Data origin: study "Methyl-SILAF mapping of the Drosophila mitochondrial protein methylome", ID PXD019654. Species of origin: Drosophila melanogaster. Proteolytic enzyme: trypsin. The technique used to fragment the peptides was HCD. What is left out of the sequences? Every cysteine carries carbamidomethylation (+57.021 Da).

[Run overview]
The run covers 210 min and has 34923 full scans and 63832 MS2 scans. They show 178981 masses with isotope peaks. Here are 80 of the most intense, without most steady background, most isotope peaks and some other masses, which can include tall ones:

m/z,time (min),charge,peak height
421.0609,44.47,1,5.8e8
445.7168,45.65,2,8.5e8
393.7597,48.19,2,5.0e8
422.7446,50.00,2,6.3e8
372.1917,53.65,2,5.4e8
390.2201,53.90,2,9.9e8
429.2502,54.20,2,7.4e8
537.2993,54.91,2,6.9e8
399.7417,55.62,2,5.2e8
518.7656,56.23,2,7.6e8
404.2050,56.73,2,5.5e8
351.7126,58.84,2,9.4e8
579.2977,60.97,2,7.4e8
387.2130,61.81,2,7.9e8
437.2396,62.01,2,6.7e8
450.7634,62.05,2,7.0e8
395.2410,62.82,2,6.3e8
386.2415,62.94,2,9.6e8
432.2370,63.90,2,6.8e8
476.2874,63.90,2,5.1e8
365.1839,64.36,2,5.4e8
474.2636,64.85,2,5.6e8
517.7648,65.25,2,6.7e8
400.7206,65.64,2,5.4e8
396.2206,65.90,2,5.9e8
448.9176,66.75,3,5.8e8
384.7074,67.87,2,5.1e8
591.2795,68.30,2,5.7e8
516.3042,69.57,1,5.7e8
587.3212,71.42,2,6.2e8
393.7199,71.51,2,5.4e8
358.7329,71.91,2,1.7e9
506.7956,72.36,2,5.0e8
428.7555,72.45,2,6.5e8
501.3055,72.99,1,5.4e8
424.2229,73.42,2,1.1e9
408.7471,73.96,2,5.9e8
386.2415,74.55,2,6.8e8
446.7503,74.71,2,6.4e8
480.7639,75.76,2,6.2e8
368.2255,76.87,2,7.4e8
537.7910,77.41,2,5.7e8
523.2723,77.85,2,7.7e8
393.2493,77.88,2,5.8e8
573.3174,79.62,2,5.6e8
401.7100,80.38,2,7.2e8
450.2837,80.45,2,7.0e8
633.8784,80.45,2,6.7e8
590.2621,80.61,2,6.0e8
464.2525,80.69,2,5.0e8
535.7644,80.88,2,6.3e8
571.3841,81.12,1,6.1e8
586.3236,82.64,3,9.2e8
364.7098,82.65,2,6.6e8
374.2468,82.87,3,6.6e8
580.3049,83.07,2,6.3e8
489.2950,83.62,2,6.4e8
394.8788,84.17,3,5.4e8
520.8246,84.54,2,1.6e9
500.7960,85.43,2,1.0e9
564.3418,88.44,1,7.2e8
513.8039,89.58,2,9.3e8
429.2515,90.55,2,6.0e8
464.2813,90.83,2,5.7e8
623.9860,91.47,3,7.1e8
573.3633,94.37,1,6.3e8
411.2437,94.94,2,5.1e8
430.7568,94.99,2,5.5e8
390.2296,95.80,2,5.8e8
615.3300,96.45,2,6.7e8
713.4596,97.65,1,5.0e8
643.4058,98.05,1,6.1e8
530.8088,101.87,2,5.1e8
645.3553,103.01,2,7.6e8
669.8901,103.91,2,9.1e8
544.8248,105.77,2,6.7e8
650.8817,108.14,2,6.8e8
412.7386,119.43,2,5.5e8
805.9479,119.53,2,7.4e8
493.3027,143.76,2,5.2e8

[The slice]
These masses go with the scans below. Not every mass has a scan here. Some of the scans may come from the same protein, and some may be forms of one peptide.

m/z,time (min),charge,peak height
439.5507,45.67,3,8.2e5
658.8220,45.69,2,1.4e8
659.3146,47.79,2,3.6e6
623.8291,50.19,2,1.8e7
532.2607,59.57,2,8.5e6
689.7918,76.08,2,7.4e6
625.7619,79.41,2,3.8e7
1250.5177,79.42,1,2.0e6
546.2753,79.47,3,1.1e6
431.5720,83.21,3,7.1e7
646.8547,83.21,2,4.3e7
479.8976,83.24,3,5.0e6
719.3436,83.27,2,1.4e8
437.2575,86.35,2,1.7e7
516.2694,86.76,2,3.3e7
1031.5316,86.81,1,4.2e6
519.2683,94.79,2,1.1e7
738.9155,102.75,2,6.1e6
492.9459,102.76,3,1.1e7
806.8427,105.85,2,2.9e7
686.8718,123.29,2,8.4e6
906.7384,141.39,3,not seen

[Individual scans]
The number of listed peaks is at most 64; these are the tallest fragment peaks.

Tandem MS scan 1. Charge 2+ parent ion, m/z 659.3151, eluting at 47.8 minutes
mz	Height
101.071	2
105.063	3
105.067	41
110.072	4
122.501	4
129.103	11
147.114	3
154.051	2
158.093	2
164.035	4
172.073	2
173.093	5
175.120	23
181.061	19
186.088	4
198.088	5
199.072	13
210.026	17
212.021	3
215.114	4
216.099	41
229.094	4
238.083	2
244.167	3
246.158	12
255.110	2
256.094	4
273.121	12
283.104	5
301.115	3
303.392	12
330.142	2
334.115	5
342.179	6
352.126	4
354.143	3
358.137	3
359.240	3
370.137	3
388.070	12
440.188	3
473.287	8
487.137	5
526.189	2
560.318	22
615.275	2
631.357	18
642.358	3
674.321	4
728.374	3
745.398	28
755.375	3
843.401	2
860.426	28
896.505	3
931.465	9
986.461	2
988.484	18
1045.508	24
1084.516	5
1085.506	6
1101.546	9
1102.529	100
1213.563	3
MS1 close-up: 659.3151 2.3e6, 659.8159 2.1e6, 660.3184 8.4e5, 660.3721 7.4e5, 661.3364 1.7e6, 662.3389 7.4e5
Likeliest peptide: SQGGGAN[Deamidated]NASNLAR (0.99)
From: Mitochondrial-processing peptidase subunit beta (UQCR-C1, Q9VFF0)
Fragment assignments: 101.071 Q immonium | 158.093 y1-NH3 | 172.073 internal GGG | 175.120 y1 | 186.088 internal QG | 198.088 b2-H2O | 199.072 b2-NH3 | 216.099 b2 | 246.158 y2 | 255.110 b3-H2O | 256.094 b3-NH3 | 273.121 b3 | 301.115 internal AN[Deamidated]N | 330.142 b4 | 358.137 internal GAN[Deamidated]N | 359.240 y3 | 370.137 b5-NH3 | 440.188 b6-H2O | 473.287 y4 | 560.318 y5 | 631.357 y6 | 728.374 y7-NH3 | 745.398 y7 | 843.401 y8-NH3 | 860.426 y8 | 931.465 y9 | 988.484 y10 | 1045.508 y11 | 1084.516 y12-H2O | 1085.506 y12-NH3 | 1102.529 y12 | 1213.563 y13-NH3

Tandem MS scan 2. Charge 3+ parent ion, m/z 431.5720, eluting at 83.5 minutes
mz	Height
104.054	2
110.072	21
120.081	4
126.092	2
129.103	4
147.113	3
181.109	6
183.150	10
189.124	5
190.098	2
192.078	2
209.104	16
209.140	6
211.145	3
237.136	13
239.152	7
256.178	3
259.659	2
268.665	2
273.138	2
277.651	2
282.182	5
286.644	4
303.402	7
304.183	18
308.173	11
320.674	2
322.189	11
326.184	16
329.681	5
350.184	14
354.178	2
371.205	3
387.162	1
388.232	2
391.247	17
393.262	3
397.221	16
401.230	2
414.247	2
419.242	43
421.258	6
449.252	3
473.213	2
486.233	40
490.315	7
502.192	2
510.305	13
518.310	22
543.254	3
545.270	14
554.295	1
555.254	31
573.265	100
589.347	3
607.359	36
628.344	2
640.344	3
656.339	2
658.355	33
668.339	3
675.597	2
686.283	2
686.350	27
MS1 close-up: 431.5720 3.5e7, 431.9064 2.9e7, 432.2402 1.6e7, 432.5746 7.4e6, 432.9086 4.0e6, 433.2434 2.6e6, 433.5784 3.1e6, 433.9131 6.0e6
Likeliest peptide: VRDDSLPLAHVA (0.99)
From: Mitochondrial-processing peptidase subunit beta (UQCR-C1, Q9VFF0)
Fragment assignments: 110.072 H immonium | 181.109 internal AH-CO | 183.150 internal LP-CO | 189.124 y2 | 209.104 internal AH | 209.140 internal HV-CO | 211.145 internal LP | 237.136 internal HV | 239.152 b2-NH3 | 256.178 b2 | 282.182 internal PLA | 304.183 y6++ | 308.173 y3-H2O | 322.189 internal LAH | 326.184 y3 | 354.178 b3-NH3 | 371.205 b3 | 387.162 internal RDD | 397.221 y4 | 419.242 internal PLAH | 421.258 internal LAHV | 486.233 b4 | 510.305 y5 | 518.310 internal PLAHV | 545.270 a5 | 555.254 b5-H2O | 573.265 b5 | 607.359 y6 | 658.355 a6 | 668.339 b6-H2O | 686.350 b6

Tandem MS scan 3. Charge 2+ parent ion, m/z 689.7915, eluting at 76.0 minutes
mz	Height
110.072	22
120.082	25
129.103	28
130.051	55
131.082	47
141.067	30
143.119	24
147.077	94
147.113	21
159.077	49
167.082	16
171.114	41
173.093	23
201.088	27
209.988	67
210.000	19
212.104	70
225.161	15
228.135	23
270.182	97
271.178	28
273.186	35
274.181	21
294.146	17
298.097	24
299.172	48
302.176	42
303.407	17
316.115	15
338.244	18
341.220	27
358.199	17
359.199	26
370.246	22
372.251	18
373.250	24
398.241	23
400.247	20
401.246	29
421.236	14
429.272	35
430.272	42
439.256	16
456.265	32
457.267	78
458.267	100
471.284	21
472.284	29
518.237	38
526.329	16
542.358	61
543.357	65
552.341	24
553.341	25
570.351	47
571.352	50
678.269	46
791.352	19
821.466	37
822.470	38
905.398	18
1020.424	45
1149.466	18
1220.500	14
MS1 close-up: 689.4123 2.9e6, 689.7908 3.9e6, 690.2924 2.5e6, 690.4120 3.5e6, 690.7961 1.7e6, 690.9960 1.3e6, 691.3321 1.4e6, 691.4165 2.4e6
Likeliest peptide: ASAEDNLCHSFQ (0.99)
From: Mitochondrial-processing peptidase subunit beta (UQCR-C1, Q9VFF0)
Fragment assignments: 110.072 H immonium | 120.082 F immonium | 130.051 y1-NH3 | 131.082 a2 | 141.067 b2-H2O | 147.077 y1 | 159.077 b2 | 212.104 b3-H2O | 294.146 y2 | 316.115 internal AED | 518.237 y4 | 678.269 y5 | 791.352 y6 | 905.398 y7 | 1020.424 y8 | 1149.466 y9 | 1220.500 y10

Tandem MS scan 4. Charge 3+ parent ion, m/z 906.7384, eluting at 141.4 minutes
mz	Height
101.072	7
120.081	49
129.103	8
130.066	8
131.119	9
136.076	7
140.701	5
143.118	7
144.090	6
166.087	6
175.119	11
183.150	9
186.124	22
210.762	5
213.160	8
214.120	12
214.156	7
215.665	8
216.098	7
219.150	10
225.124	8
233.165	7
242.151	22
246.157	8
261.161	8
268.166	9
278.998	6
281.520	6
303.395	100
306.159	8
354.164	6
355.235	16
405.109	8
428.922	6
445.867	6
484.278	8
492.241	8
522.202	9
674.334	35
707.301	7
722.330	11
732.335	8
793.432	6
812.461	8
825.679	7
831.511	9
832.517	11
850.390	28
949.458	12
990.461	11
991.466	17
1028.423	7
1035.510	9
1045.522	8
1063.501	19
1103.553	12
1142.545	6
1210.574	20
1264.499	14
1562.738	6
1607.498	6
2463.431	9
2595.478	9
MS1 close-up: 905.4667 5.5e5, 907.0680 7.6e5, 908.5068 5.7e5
Likeliest peptide: FVCDPLQCEDMLFNVQTEWMR (0.99)
From: Mitochondrial-processing peptidase subunit beta (UQCR-C1, Q9VFF0)
Fragment assignments: 101.072 Q immonium | 120.081 F immonium | 175.119 y1 | 219.150 a2 | 306.159 y2 | 405.109 internal CED | 492.241 y3 | 522.202 b4 | 722.330 y5 | 732.335 b6 | 850.390 y6 | 949.458 y7 | 1063.501 y8 | 1210.574 y9 | 1264.499 b10

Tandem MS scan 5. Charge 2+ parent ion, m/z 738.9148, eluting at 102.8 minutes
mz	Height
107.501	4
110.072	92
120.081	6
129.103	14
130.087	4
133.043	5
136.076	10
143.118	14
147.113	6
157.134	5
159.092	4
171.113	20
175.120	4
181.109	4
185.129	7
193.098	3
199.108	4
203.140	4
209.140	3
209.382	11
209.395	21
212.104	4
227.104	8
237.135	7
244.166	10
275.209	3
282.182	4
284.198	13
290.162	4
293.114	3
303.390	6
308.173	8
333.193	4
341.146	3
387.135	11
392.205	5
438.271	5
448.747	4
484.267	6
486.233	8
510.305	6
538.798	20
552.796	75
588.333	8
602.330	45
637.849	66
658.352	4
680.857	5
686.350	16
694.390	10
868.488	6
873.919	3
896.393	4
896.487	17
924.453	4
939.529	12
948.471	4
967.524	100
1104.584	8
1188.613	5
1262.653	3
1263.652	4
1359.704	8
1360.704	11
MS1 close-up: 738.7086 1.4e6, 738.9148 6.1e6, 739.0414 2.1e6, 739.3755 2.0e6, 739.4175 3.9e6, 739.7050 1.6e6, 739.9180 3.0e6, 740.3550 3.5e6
Compared with scan 2, this peptide measures about 184.12 Da heavier. Recurring here: scan 2's b4 and b6. Shifted by that mass: that scan's y3 to 510.305 (y5 here).
Likeliest peptide: VRDDSLPLAHVAIA (0.99)
From: Mitochondrial-processing peptidase subunit beta (UQCR-C1, Q9VFF0)
Fragment assignments: 110.072 H immonium | 143.118 internal VA-CO | 171.113 internal VA | 185.129 y2-H2O | 203.140 y2 | 209.140 internal HV-CO | 237.135 internal HV | 282.182 internal PLA | 284.198 internal VAI | 308.173 internal AHV | 392.205 b7++ | 448.747 b8++ | 484.267 b9++ | 486.233 b4 | 510.305 y5 | 552.796 b10++ | 602.330 b11++ | 637.849 b12++ | 658.352 a6 | 686.350 b6 | 694.390 b13++ | 868.488 a8 | 896.487 b8 | 939.529 a9 | 967.524 b9 | 1104.584 b10

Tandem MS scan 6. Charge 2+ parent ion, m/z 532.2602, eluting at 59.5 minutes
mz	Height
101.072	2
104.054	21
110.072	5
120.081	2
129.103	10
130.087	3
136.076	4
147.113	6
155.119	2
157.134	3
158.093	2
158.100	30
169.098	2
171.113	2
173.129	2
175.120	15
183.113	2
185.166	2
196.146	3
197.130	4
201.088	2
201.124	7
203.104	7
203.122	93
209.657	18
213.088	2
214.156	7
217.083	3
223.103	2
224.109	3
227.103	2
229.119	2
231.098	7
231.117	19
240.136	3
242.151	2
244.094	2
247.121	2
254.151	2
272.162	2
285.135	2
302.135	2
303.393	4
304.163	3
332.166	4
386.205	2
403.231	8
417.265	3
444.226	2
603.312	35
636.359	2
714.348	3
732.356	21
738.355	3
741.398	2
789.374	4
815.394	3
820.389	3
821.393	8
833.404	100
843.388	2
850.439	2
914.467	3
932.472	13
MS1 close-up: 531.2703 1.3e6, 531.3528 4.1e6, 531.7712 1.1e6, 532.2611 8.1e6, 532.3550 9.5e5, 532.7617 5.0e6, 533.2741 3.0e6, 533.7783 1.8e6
Likeliest peptide: MVTEAEVER (0.99)
From: Mitochondrial-processing peptidase subunit beta (UQCR-C1, Q9VFF0)
Fragment assignments: 104.054 M immonium | 158.093 y1-NH3 | 173.129 internal VT-CO | 175.120 y1 | 183.113 internal VT-H2O | 201.088 internal EA | 201.124 internal VT | 203.104 internal TE-CO | 203.122 a2 | 213.088 internal TE-H2O | 229.119 internal EV | 231.098 internal TE | 231.117 b2 | 302.135 internal TEA | 304.163 y2 | 332.166 b3 | 386.205 y3-NH3 | 403.231 y3 | 603.312 y5 | 714.348 y6-H2O | 732.356 y6 | 815.394 y7-H2O | 833.404 y7 | 914.467 y8-H2O | 932.472 y8

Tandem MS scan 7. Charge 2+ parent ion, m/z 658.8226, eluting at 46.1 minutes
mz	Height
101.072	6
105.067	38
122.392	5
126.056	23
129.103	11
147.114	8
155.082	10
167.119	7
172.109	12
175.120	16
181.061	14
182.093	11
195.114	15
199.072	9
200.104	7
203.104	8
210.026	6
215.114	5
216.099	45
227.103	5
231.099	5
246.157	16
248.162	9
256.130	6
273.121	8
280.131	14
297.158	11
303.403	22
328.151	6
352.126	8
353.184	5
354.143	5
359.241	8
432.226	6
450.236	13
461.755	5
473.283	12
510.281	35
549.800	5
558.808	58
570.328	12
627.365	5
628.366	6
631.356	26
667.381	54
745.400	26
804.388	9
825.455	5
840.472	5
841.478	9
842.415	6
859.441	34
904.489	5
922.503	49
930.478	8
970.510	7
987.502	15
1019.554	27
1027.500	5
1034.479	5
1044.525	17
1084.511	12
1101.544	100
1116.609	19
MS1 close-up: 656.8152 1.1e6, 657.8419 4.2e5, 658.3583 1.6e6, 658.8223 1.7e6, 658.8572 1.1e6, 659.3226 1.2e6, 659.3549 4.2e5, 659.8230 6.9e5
Against scan 1, this peptide measures about 0.99 Da lighter. Recurring here: scan 1's b2, b3, y1, y2, y3, y4, y6 and y7. Shifted by that mass: scan 1's y8 to 859.441, y9 to 930.478, y10 to 987.502, y11 to 1044.525, y12 to 1101.544.
Likeliest peptide: SQGGGANNASNLAR (0.99)
From: Mitochondrial-processing peptidase subunit beta (UQCR-C1, Q9VFF0)
Fragment assignments: 101.072 Q immonium | 175.120 y1 | 199.072 b2-NH3 | 216.099 b2 | 246.157 y2 | 273.121 b3 | 359.241 y3 | 473.283 y4 | 631.356 y6 | 745.400 y7 | 842.415 y8-NH3 | 859.441 y8 | 930.478 y9 | 987.502 y10 | 1027.500 y11-NH3 | 1044.525 y11 | 1084.511 y12-NH3 | 1101.544 y12

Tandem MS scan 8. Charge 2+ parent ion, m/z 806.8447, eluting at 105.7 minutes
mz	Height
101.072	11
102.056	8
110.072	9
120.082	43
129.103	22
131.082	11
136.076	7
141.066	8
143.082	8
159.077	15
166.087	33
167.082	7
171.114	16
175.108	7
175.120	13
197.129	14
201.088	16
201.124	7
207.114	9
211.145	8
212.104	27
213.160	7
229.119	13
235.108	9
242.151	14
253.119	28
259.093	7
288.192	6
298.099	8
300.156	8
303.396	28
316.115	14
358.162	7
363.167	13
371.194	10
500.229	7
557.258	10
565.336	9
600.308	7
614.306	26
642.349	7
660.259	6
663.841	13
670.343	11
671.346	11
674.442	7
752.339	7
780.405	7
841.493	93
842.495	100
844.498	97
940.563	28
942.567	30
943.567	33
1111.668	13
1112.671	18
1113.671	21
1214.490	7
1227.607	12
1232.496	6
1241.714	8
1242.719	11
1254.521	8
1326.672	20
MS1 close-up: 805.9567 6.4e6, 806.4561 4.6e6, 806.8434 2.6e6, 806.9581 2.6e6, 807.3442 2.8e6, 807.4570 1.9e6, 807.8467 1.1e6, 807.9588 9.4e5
Relative to scan 3, this peptide measures about 234.11 Da heavier. Recurring here: scan 3's b2. Shifted by that mass: scan 3's y4 to 752.339 (y6 here), y8 to 1254.521 (y10 here).
Likeliest peptide: ASAEDNLCHSFQSF (0.90)
From: Mitochondrial-processing peptidase subunit beta (UQCR-C1, Q9VFF0)
Fragment assignments: 101.072 Q immonium | 102.056 E immonium | 110.072 H immonium | 120.082 F immonium | 131.082 a2 | 141.066 b2-H2O | 159.077 b2 | 166.087 y1 | 212.104 b3-H2O | 235.108 y2-H2O | 253.119 y2 | 316.115 internal AED | 363.167 y3-H2O | 500.229 internal HSFQ | 752.339 y6 | 1214.490 b11-H2O | 1232.496 b11 | 1254.521 y10

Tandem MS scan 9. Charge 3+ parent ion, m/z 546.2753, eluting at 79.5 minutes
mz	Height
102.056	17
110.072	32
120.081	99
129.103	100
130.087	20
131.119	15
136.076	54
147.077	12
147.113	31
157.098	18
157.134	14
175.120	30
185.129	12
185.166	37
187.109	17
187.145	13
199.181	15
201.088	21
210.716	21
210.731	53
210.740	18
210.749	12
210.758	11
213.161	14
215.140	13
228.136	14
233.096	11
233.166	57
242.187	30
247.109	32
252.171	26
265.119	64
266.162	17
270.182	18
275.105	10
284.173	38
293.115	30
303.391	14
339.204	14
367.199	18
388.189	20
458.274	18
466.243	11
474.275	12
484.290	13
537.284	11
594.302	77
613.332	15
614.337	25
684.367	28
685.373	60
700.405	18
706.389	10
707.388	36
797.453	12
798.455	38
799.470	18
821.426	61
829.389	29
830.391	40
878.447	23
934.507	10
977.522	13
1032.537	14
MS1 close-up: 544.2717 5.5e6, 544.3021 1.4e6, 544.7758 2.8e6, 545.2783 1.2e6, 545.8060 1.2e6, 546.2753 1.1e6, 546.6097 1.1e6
Likeliest peptide: LCTMVTEAEVERAK (0.60)
From: Mitochondrial-processing peptidase subunit beta (UQCR-C1, Q9VFF0), if the peptide is right
Fragment assignments: 102.056 E immonium | 129.103 y1-H2O | 130.087 y1-NH3 | 147.113 y1 | 466.243 y8++ | 1032.537 y9

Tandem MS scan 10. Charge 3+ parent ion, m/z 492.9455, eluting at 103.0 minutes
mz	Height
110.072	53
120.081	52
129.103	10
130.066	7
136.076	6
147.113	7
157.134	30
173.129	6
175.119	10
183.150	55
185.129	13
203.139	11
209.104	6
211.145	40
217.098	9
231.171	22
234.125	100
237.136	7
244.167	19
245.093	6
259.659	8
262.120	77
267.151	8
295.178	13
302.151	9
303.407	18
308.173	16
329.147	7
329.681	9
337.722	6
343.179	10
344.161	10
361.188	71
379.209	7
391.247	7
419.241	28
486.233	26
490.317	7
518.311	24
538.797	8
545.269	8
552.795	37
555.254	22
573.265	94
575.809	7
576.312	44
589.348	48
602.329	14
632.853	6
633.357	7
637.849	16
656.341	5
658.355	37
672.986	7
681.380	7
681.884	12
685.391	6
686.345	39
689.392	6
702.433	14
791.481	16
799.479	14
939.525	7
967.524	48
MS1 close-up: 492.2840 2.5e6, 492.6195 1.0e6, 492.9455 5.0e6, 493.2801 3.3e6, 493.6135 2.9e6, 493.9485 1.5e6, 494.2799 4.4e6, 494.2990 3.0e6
The same neutral mass as scan 5, at another charge and at about the same time. The peaks in common include scan 5's b4, b6, b9, b10++, b11++, b12++ and y2.
Likeliest peptide: VRDDSLPLAHVAIA (0.99)
From: Mitochondrial-processing peptidase subunit beta (UQCR-C1, Q9VFF0)
Fragment assignments: 110.072 H immonium | 185.129 y2-H2O | 203.139 y2 | 308.173 internal AHV | 379.209 internal AHVA | 419.241 internal PLAH | 486.233 b4 | 518.311 internal PLAHV | 545.269 a5 | 552.795 b10++ | 555.254 b5-H2O | 573.265 b5 | 589.348 internal PLAHVA | 602.329 b11++ | 637.849 b12++ | 658.355 a6 | 685.391 b13-H2O++ | 686.345 b6 | 791.481 y8 | 939.525 a9 | 967.524 b9

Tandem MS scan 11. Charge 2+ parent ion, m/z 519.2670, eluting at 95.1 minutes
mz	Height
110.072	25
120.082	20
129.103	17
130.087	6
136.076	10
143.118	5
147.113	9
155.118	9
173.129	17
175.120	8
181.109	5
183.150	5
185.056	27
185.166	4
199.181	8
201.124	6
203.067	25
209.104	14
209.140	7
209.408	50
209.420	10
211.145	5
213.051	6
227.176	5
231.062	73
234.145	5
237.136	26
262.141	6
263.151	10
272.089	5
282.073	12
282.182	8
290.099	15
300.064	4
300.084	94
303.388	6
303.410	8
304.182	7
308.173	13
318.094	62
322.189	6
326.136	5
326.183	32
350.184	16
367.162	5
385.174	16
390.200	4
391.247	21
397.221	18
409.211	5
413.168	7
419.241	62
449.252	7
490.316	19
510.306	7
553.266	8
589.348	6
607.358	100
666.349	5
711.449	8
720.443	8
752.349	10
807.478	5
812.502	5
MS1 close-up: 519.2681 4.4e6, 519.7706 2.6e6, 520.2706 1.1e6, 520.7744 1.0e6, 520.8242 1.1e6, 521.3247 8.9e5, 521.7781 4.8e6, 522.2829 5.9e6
Against scan 2, the neutral mass is about 255.17 Da lighter. Recurring here: scan 2's y3, y4, y5, y6 and y6++. Moved by the same mass: scan 2's b4 to 231.062 (b2 here), b5 to 318.094 (b3 here).
Likeliest peptide: DDSLPLAHVA (0.99)
From: Mitochondrial-processing peptidase subunit beta (UQCR-C1, Q9VFF0)
Fragment assignments: 110.072 H immonium | 173.129 internal SL-CO | 181.109 internal AH-CO | 183.150 internal LP-CO | 201.124 internal SL | 203.067 a2 | 209.104 internal AH | 209.140 internal HV-CO | 211.145 internal LP | 213.051 b2-H2O | 231.062 b2 | 237.136 internal HV | 282.182 internal PLA | 290.099 a3 | 300.084 b3-H2O | 304.182 y6++ | 308.173 y3-H2O | 318.094 b3 | 322.189 internal LAH | 326.183 y3 | 397.221 y4 | 413.168 b4-H2O | 419.241 internal PLAH | 510.306 y5 | 607.358 y6 | 720.443 y7 | 807.478 y8

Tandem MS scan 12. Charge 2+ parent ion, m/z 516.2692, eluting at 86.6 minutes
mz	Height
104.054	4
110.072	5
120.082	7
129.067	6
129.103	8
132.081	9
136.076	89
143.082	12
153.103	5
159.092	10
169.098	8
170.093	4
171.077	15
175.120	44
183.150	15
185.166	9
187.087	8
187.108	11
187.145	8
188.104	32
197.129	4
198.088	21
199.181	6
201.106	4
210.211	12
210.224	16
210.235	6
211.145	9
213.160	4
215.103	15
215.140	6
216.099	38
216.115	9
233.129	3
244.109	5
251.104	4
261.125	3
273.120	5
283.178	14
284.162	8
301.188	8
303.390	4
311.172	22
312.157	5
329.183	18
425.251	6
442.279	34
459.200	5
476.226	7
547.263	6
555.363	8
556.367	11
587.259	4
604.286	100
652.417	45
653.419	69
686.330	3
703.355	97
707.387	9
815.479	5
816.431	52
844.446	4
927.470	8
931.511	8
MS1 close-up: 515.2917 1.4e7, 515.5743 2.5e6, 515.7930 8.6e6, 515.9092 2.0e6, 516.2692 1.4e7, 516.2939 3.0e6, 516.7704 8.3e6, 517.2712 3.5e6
Likeliest peptide: NTLVGAWDR (0.99)
From: Mitochondrial-processing peptidase subunit beta (UQCR-C1, Q9VFF0)
Fragment assignments: 129.067 internal GA | 159.092 W immonium | 175.120 y1 | 185.166 internal LV-CO | 187.145 internal TL-CO | 188.104 a2 | 197.129 internal TL-H2O | 198.088 b2-H2O | 213.160 internal LV | 215.140 internal TL | 216.099 b2 | 273.120 y2-NH3 | 301.188 a3 | 311.172 b3-H2O | 312.157 b3-NH3 | 329.183 b3 | 459.200 y3-NH3 | 476.226 y3 | 547.263 y4 | 587.259 y5-NH3 | 604.286 y5 | 686.330 y6-NH3 | 703.355 y6 | 816.431 y7

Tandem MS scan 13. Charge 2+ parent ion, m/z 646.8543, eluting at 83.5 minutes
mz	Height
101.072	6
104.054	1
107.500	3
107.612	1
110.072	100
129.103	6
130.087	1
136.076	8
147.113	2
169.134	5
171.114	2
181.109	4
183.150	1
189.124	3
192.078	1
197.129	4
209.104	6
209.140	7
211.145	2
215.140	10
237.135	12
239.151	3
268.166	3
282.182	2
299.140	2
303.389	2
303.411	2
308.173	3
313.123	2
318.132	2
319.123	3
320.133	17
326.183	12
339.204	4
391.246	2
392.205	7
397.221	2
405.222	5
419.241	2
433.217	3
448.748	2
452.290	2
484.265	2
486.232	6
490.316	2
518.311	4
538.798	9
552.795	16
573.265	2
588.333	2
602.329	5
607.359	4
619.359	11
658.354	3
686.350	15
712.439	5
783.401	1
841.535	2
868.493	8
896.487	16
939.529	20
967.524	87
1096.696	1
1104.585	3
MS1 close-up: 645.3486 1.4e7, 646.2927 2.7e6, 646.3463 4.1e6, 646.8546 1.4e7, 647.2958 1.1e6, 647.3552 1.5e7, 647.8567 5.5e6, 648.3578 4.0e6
The same neutral mass as scan 2, in a different charge state and at about the same time. Recurring here: scan 2's b4, b5, b6, y2, y3, y4 and y6.
Likeliest peptide: VRDDSLPLAHVA (0.99)
From: Mitochondrial-processing peptidase subunit beta (UQCR-C1, Q9VFF0)
Fragment assignments: 110.072 H immonium | 171.114 y2-H2O | 181.109 internal AH-CO | 183.150 internal LP-CO | 189.124 y2 | 209.104 internal AH | 209.140 internal HV-CO | 211.145 internal LP | 237.135 internal HV | 239.151 b2-NH3 | 282.182 internal PLA | 308.173 y3-H2O | 326.183 y3 | 392.205 b7++ | 397.221 y4 | 419.241 internal PLAH | 448.748 b8++ | 484.265 b9++ | 486.232 b4 | 518.311 internal PLAHV | 552.795 b10++ | 573.265 b5 | 602.329 b11++ | 607.359 y6 | 658.354 a6 | 686.350 b6 | 783.401 b7 | 868.493 a8 | 896.487 b8 | 939.529 a9 | 967.524 b9 | 1104.585 b10

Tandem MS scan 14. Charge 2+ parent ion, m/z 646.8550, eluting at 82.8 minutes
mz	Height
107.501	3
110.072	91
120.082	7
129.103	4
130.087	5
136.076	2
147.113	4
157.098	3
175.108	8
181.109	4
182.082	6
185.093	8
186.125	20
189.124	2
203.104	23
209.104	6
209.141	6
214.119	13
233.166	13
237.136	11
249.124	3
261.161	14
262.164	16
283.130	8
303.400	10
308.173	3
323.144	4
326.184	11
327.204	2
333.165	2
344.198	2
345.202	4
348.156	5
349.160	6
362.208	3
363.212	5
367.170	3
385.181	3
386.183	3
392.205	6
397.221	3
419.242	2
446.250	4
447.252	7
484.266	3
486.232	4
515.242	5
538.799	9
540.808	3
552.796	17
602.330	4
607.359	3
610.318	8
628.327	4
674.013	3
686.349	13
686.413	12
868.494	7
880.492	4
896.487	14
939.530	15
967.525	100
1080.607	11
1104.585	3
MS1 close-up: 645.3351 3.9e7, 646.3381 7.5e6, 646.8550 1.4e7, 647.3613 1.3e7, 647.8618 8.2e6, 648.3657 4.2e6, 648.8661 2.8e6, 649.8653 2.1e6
The same neutral mass as scan 2, at another charge. The peaks in common include scan 2's b4, b6, y2, y3, y4 and y6.
Likeliest peptide: VRDDSLPLAHVA (0.99)
From: Mitochondrial-processing peptidase subunit beta (UQCR-C1, Q9VFF0)
Fragment assignments: 110.072 H immonium | 181.109 internal AH-CO | 189.124 y2 | 209.104 internal AH | 209.141 internal HV-CO | 237.136 internal HV | 308.173 y3-H2O | 326.184 y3 | 392.205 b7++ | 397.221 y4 | 419.242 internal PLAH | 484.266 b9++ | 486.232 b4 | 552.796 b10++ | 602.330 b11++ | 607.359 y6 | 686.349 b6 | 868.494 a8 | 896.487 b8 | 939.530 a9 | 967.525 b9 | 1104.585 b10

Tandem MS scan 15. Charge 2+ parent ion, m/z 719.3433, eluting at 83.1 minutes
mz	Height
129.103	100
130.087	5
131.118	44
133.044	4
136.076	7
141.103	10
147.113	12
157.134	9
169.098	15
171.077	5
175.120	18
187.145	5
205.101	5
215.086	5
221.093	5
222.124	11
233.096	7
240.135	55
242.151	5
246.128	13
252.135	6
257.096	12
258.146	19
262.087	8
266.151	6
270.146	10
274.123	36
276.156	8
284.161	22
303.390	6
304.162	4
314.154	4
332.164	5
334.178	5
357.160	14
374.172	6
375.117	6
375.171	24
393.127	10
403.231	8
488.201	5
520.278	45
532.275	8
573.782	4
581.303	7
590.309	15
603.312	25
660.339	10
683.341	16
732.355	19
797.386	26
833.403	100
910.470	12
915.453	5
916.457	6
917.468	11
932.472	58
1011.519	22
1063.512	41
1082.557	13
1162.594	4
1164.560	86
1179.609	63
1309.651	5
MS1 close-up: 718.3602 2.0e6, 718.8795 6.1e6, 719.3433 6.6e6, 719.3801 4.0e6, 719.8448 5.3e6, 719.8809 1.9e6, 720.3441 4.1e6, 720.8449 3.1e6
Against scan 6, the neutral mass is about 374.17 Da heavier. Shared peaks include that scan's y1, y2, y3, y5, y6, y7 and y8.
Likeliest peptide: LCTMVTEAEVER (0.99)
From: Mitochondrial-processing peptidase subunit beta (UQCR-C1, Q9VFF0)
Fragment assignments: 133.044 C(cam) immonium | 175.120 y1 | 205.101 internal TM-CO | 215.086 internal TM-H2O | 233.096 internal TM | 246.128 a2 | 262.087 internal CT | 274.123 b2 | 304.162 y2 | 314.154 internal TMV-H2O | 332.164 internal TMV | 357.160 b3-H2O | 375.117 internal CTM-H2O | 375.171 b3 | 393.127 internal CTM | 403.231 y3 | 488.201 b4-H2O | 532.275 y4 | 573.782 y10-H2O++ | 603.312 y5 | 732.355 y6 | 833.403 y7 | 915.453 y8-NH3 | 932.472 y8 | 1063.512 y9 | 1164.560 y10

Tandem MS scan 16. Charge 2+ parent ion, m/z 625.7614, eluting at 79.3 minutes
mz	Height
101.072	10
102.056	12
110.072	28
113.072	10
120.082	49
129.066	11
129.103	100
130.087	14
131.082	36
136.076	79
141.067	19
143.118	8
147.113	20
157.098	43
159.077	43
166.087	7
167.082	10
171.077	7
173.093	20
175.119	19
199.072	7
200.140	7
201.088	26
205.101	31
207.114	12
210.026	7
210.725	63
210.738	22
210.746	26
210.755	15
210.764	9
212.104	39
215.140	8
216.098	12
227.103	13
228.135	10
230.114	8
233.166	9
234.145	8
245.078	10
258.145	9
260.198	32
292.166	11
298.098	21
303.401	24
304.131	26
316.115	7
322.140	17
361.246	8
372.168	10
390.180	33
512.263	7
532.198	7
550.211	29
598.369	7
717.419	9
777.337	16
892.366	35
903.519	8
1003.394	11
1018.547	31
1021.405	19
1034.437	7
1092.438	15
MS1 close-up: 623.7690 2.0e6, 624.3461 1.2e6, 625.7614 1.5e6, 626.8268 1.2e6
Compared with scan 3, the neutral mass is about 128.06 Da lighter. Shared peaks include scan 3's b2. Shifted by that mass: scan 3's y2 to 166.087 (y1 here), y4 to 390.180 (y3 here), y5 to 550.211 (y4 here), y7 to 777.337 (y6 here), y8 to 892.366 (y7 here).
Likeliest peptide: ASAEDNLCHSF (0.99)
From: Mitochondrial-processing peptidase subunit beta (UQCR-C1, Q9VFF0)
Fragment assignments: 102.056 E immonium | 110.072 H immonium | 120.082 F immonium | 131.082 a2 | 141.067 b2-H2O | 159.077 b2 | 166.087 y1 | 212.104 b3-H2O | 230.114 b3 | 316.115 internal AED | 372.168 y3-H2O | 390.180 y3 | 532.198 y4-H2O | 550.211 y4 | 777.337 y6 | 892.366 y7 | 1003.394 y8-H2O | 1021.405 y8 | 1092.438 y9

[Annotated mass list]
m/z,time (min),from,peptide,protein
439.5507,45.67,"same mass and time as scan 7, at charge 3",SQGGGANNASNLAR,UQCR-C1
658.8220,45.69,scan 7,SQGGGANNASNLAR,UQCR-C1
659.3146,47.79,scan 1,SQGGGAN[Deamidated]NASNLAR,UQCR-C1
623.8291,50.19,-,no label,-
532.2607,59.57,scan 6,MVTEAEVER,UQCR-C1
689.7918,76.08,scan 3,ASAEDNLCHSFQ,UQCR-C1
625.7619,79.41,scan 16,ASAEDNLCHSF,UQCR-C1
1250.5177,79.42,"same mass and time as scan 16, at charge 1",ASAEDNLCHSF,UQCR-C1
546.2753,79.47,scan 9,LCTMVTEAEVERAK (uncertain),"UQCR-C1, if the peptide is right"
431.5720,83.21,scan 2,VRDDSLPLAHVA,UQCR-C1
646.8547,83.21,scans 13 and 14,VRDDSLPLAHVA,UQCR-C1
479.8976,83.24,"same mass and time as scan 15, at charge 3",LCTMVTEAEVER,UQCR-C1
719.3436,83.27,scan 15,LCTMVTEAEVER,UQCR-C1
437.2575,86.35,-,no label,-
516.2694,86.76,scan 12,NTLVGAWDR,UQCR-C1
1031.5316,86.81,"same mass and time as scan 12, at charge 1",NTLVGAWDR,UQCR-C1
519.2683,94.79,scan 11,DDSLPLAHVA,UQCR-C1
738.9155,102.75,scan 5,VRDDSLPLAHVAIA,UQCR-C1
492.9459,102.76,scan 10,VRDDSLPLAHVAIA,UQCR-C1
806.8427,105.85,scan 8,ASAEDNLCHSFQSF,UQCR-C1
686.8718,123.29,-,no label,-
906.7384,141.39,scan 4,FVCDPLQCEDMLFNVQTEWMR,UQCR-C1

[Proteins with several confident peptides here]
- Scans 1, 2, 3, 4, 5, 6, 7, 8, 10, 11, 12, 13, 14, 15 and 16: 11 peptides of Mitochondrial-processing peptidase subunit beta (UQCR-C1, Q9VFF0). These scans cover residues 267-280, 298-334 and 348-380 of its 470 residues. Scan 9 may belong here too.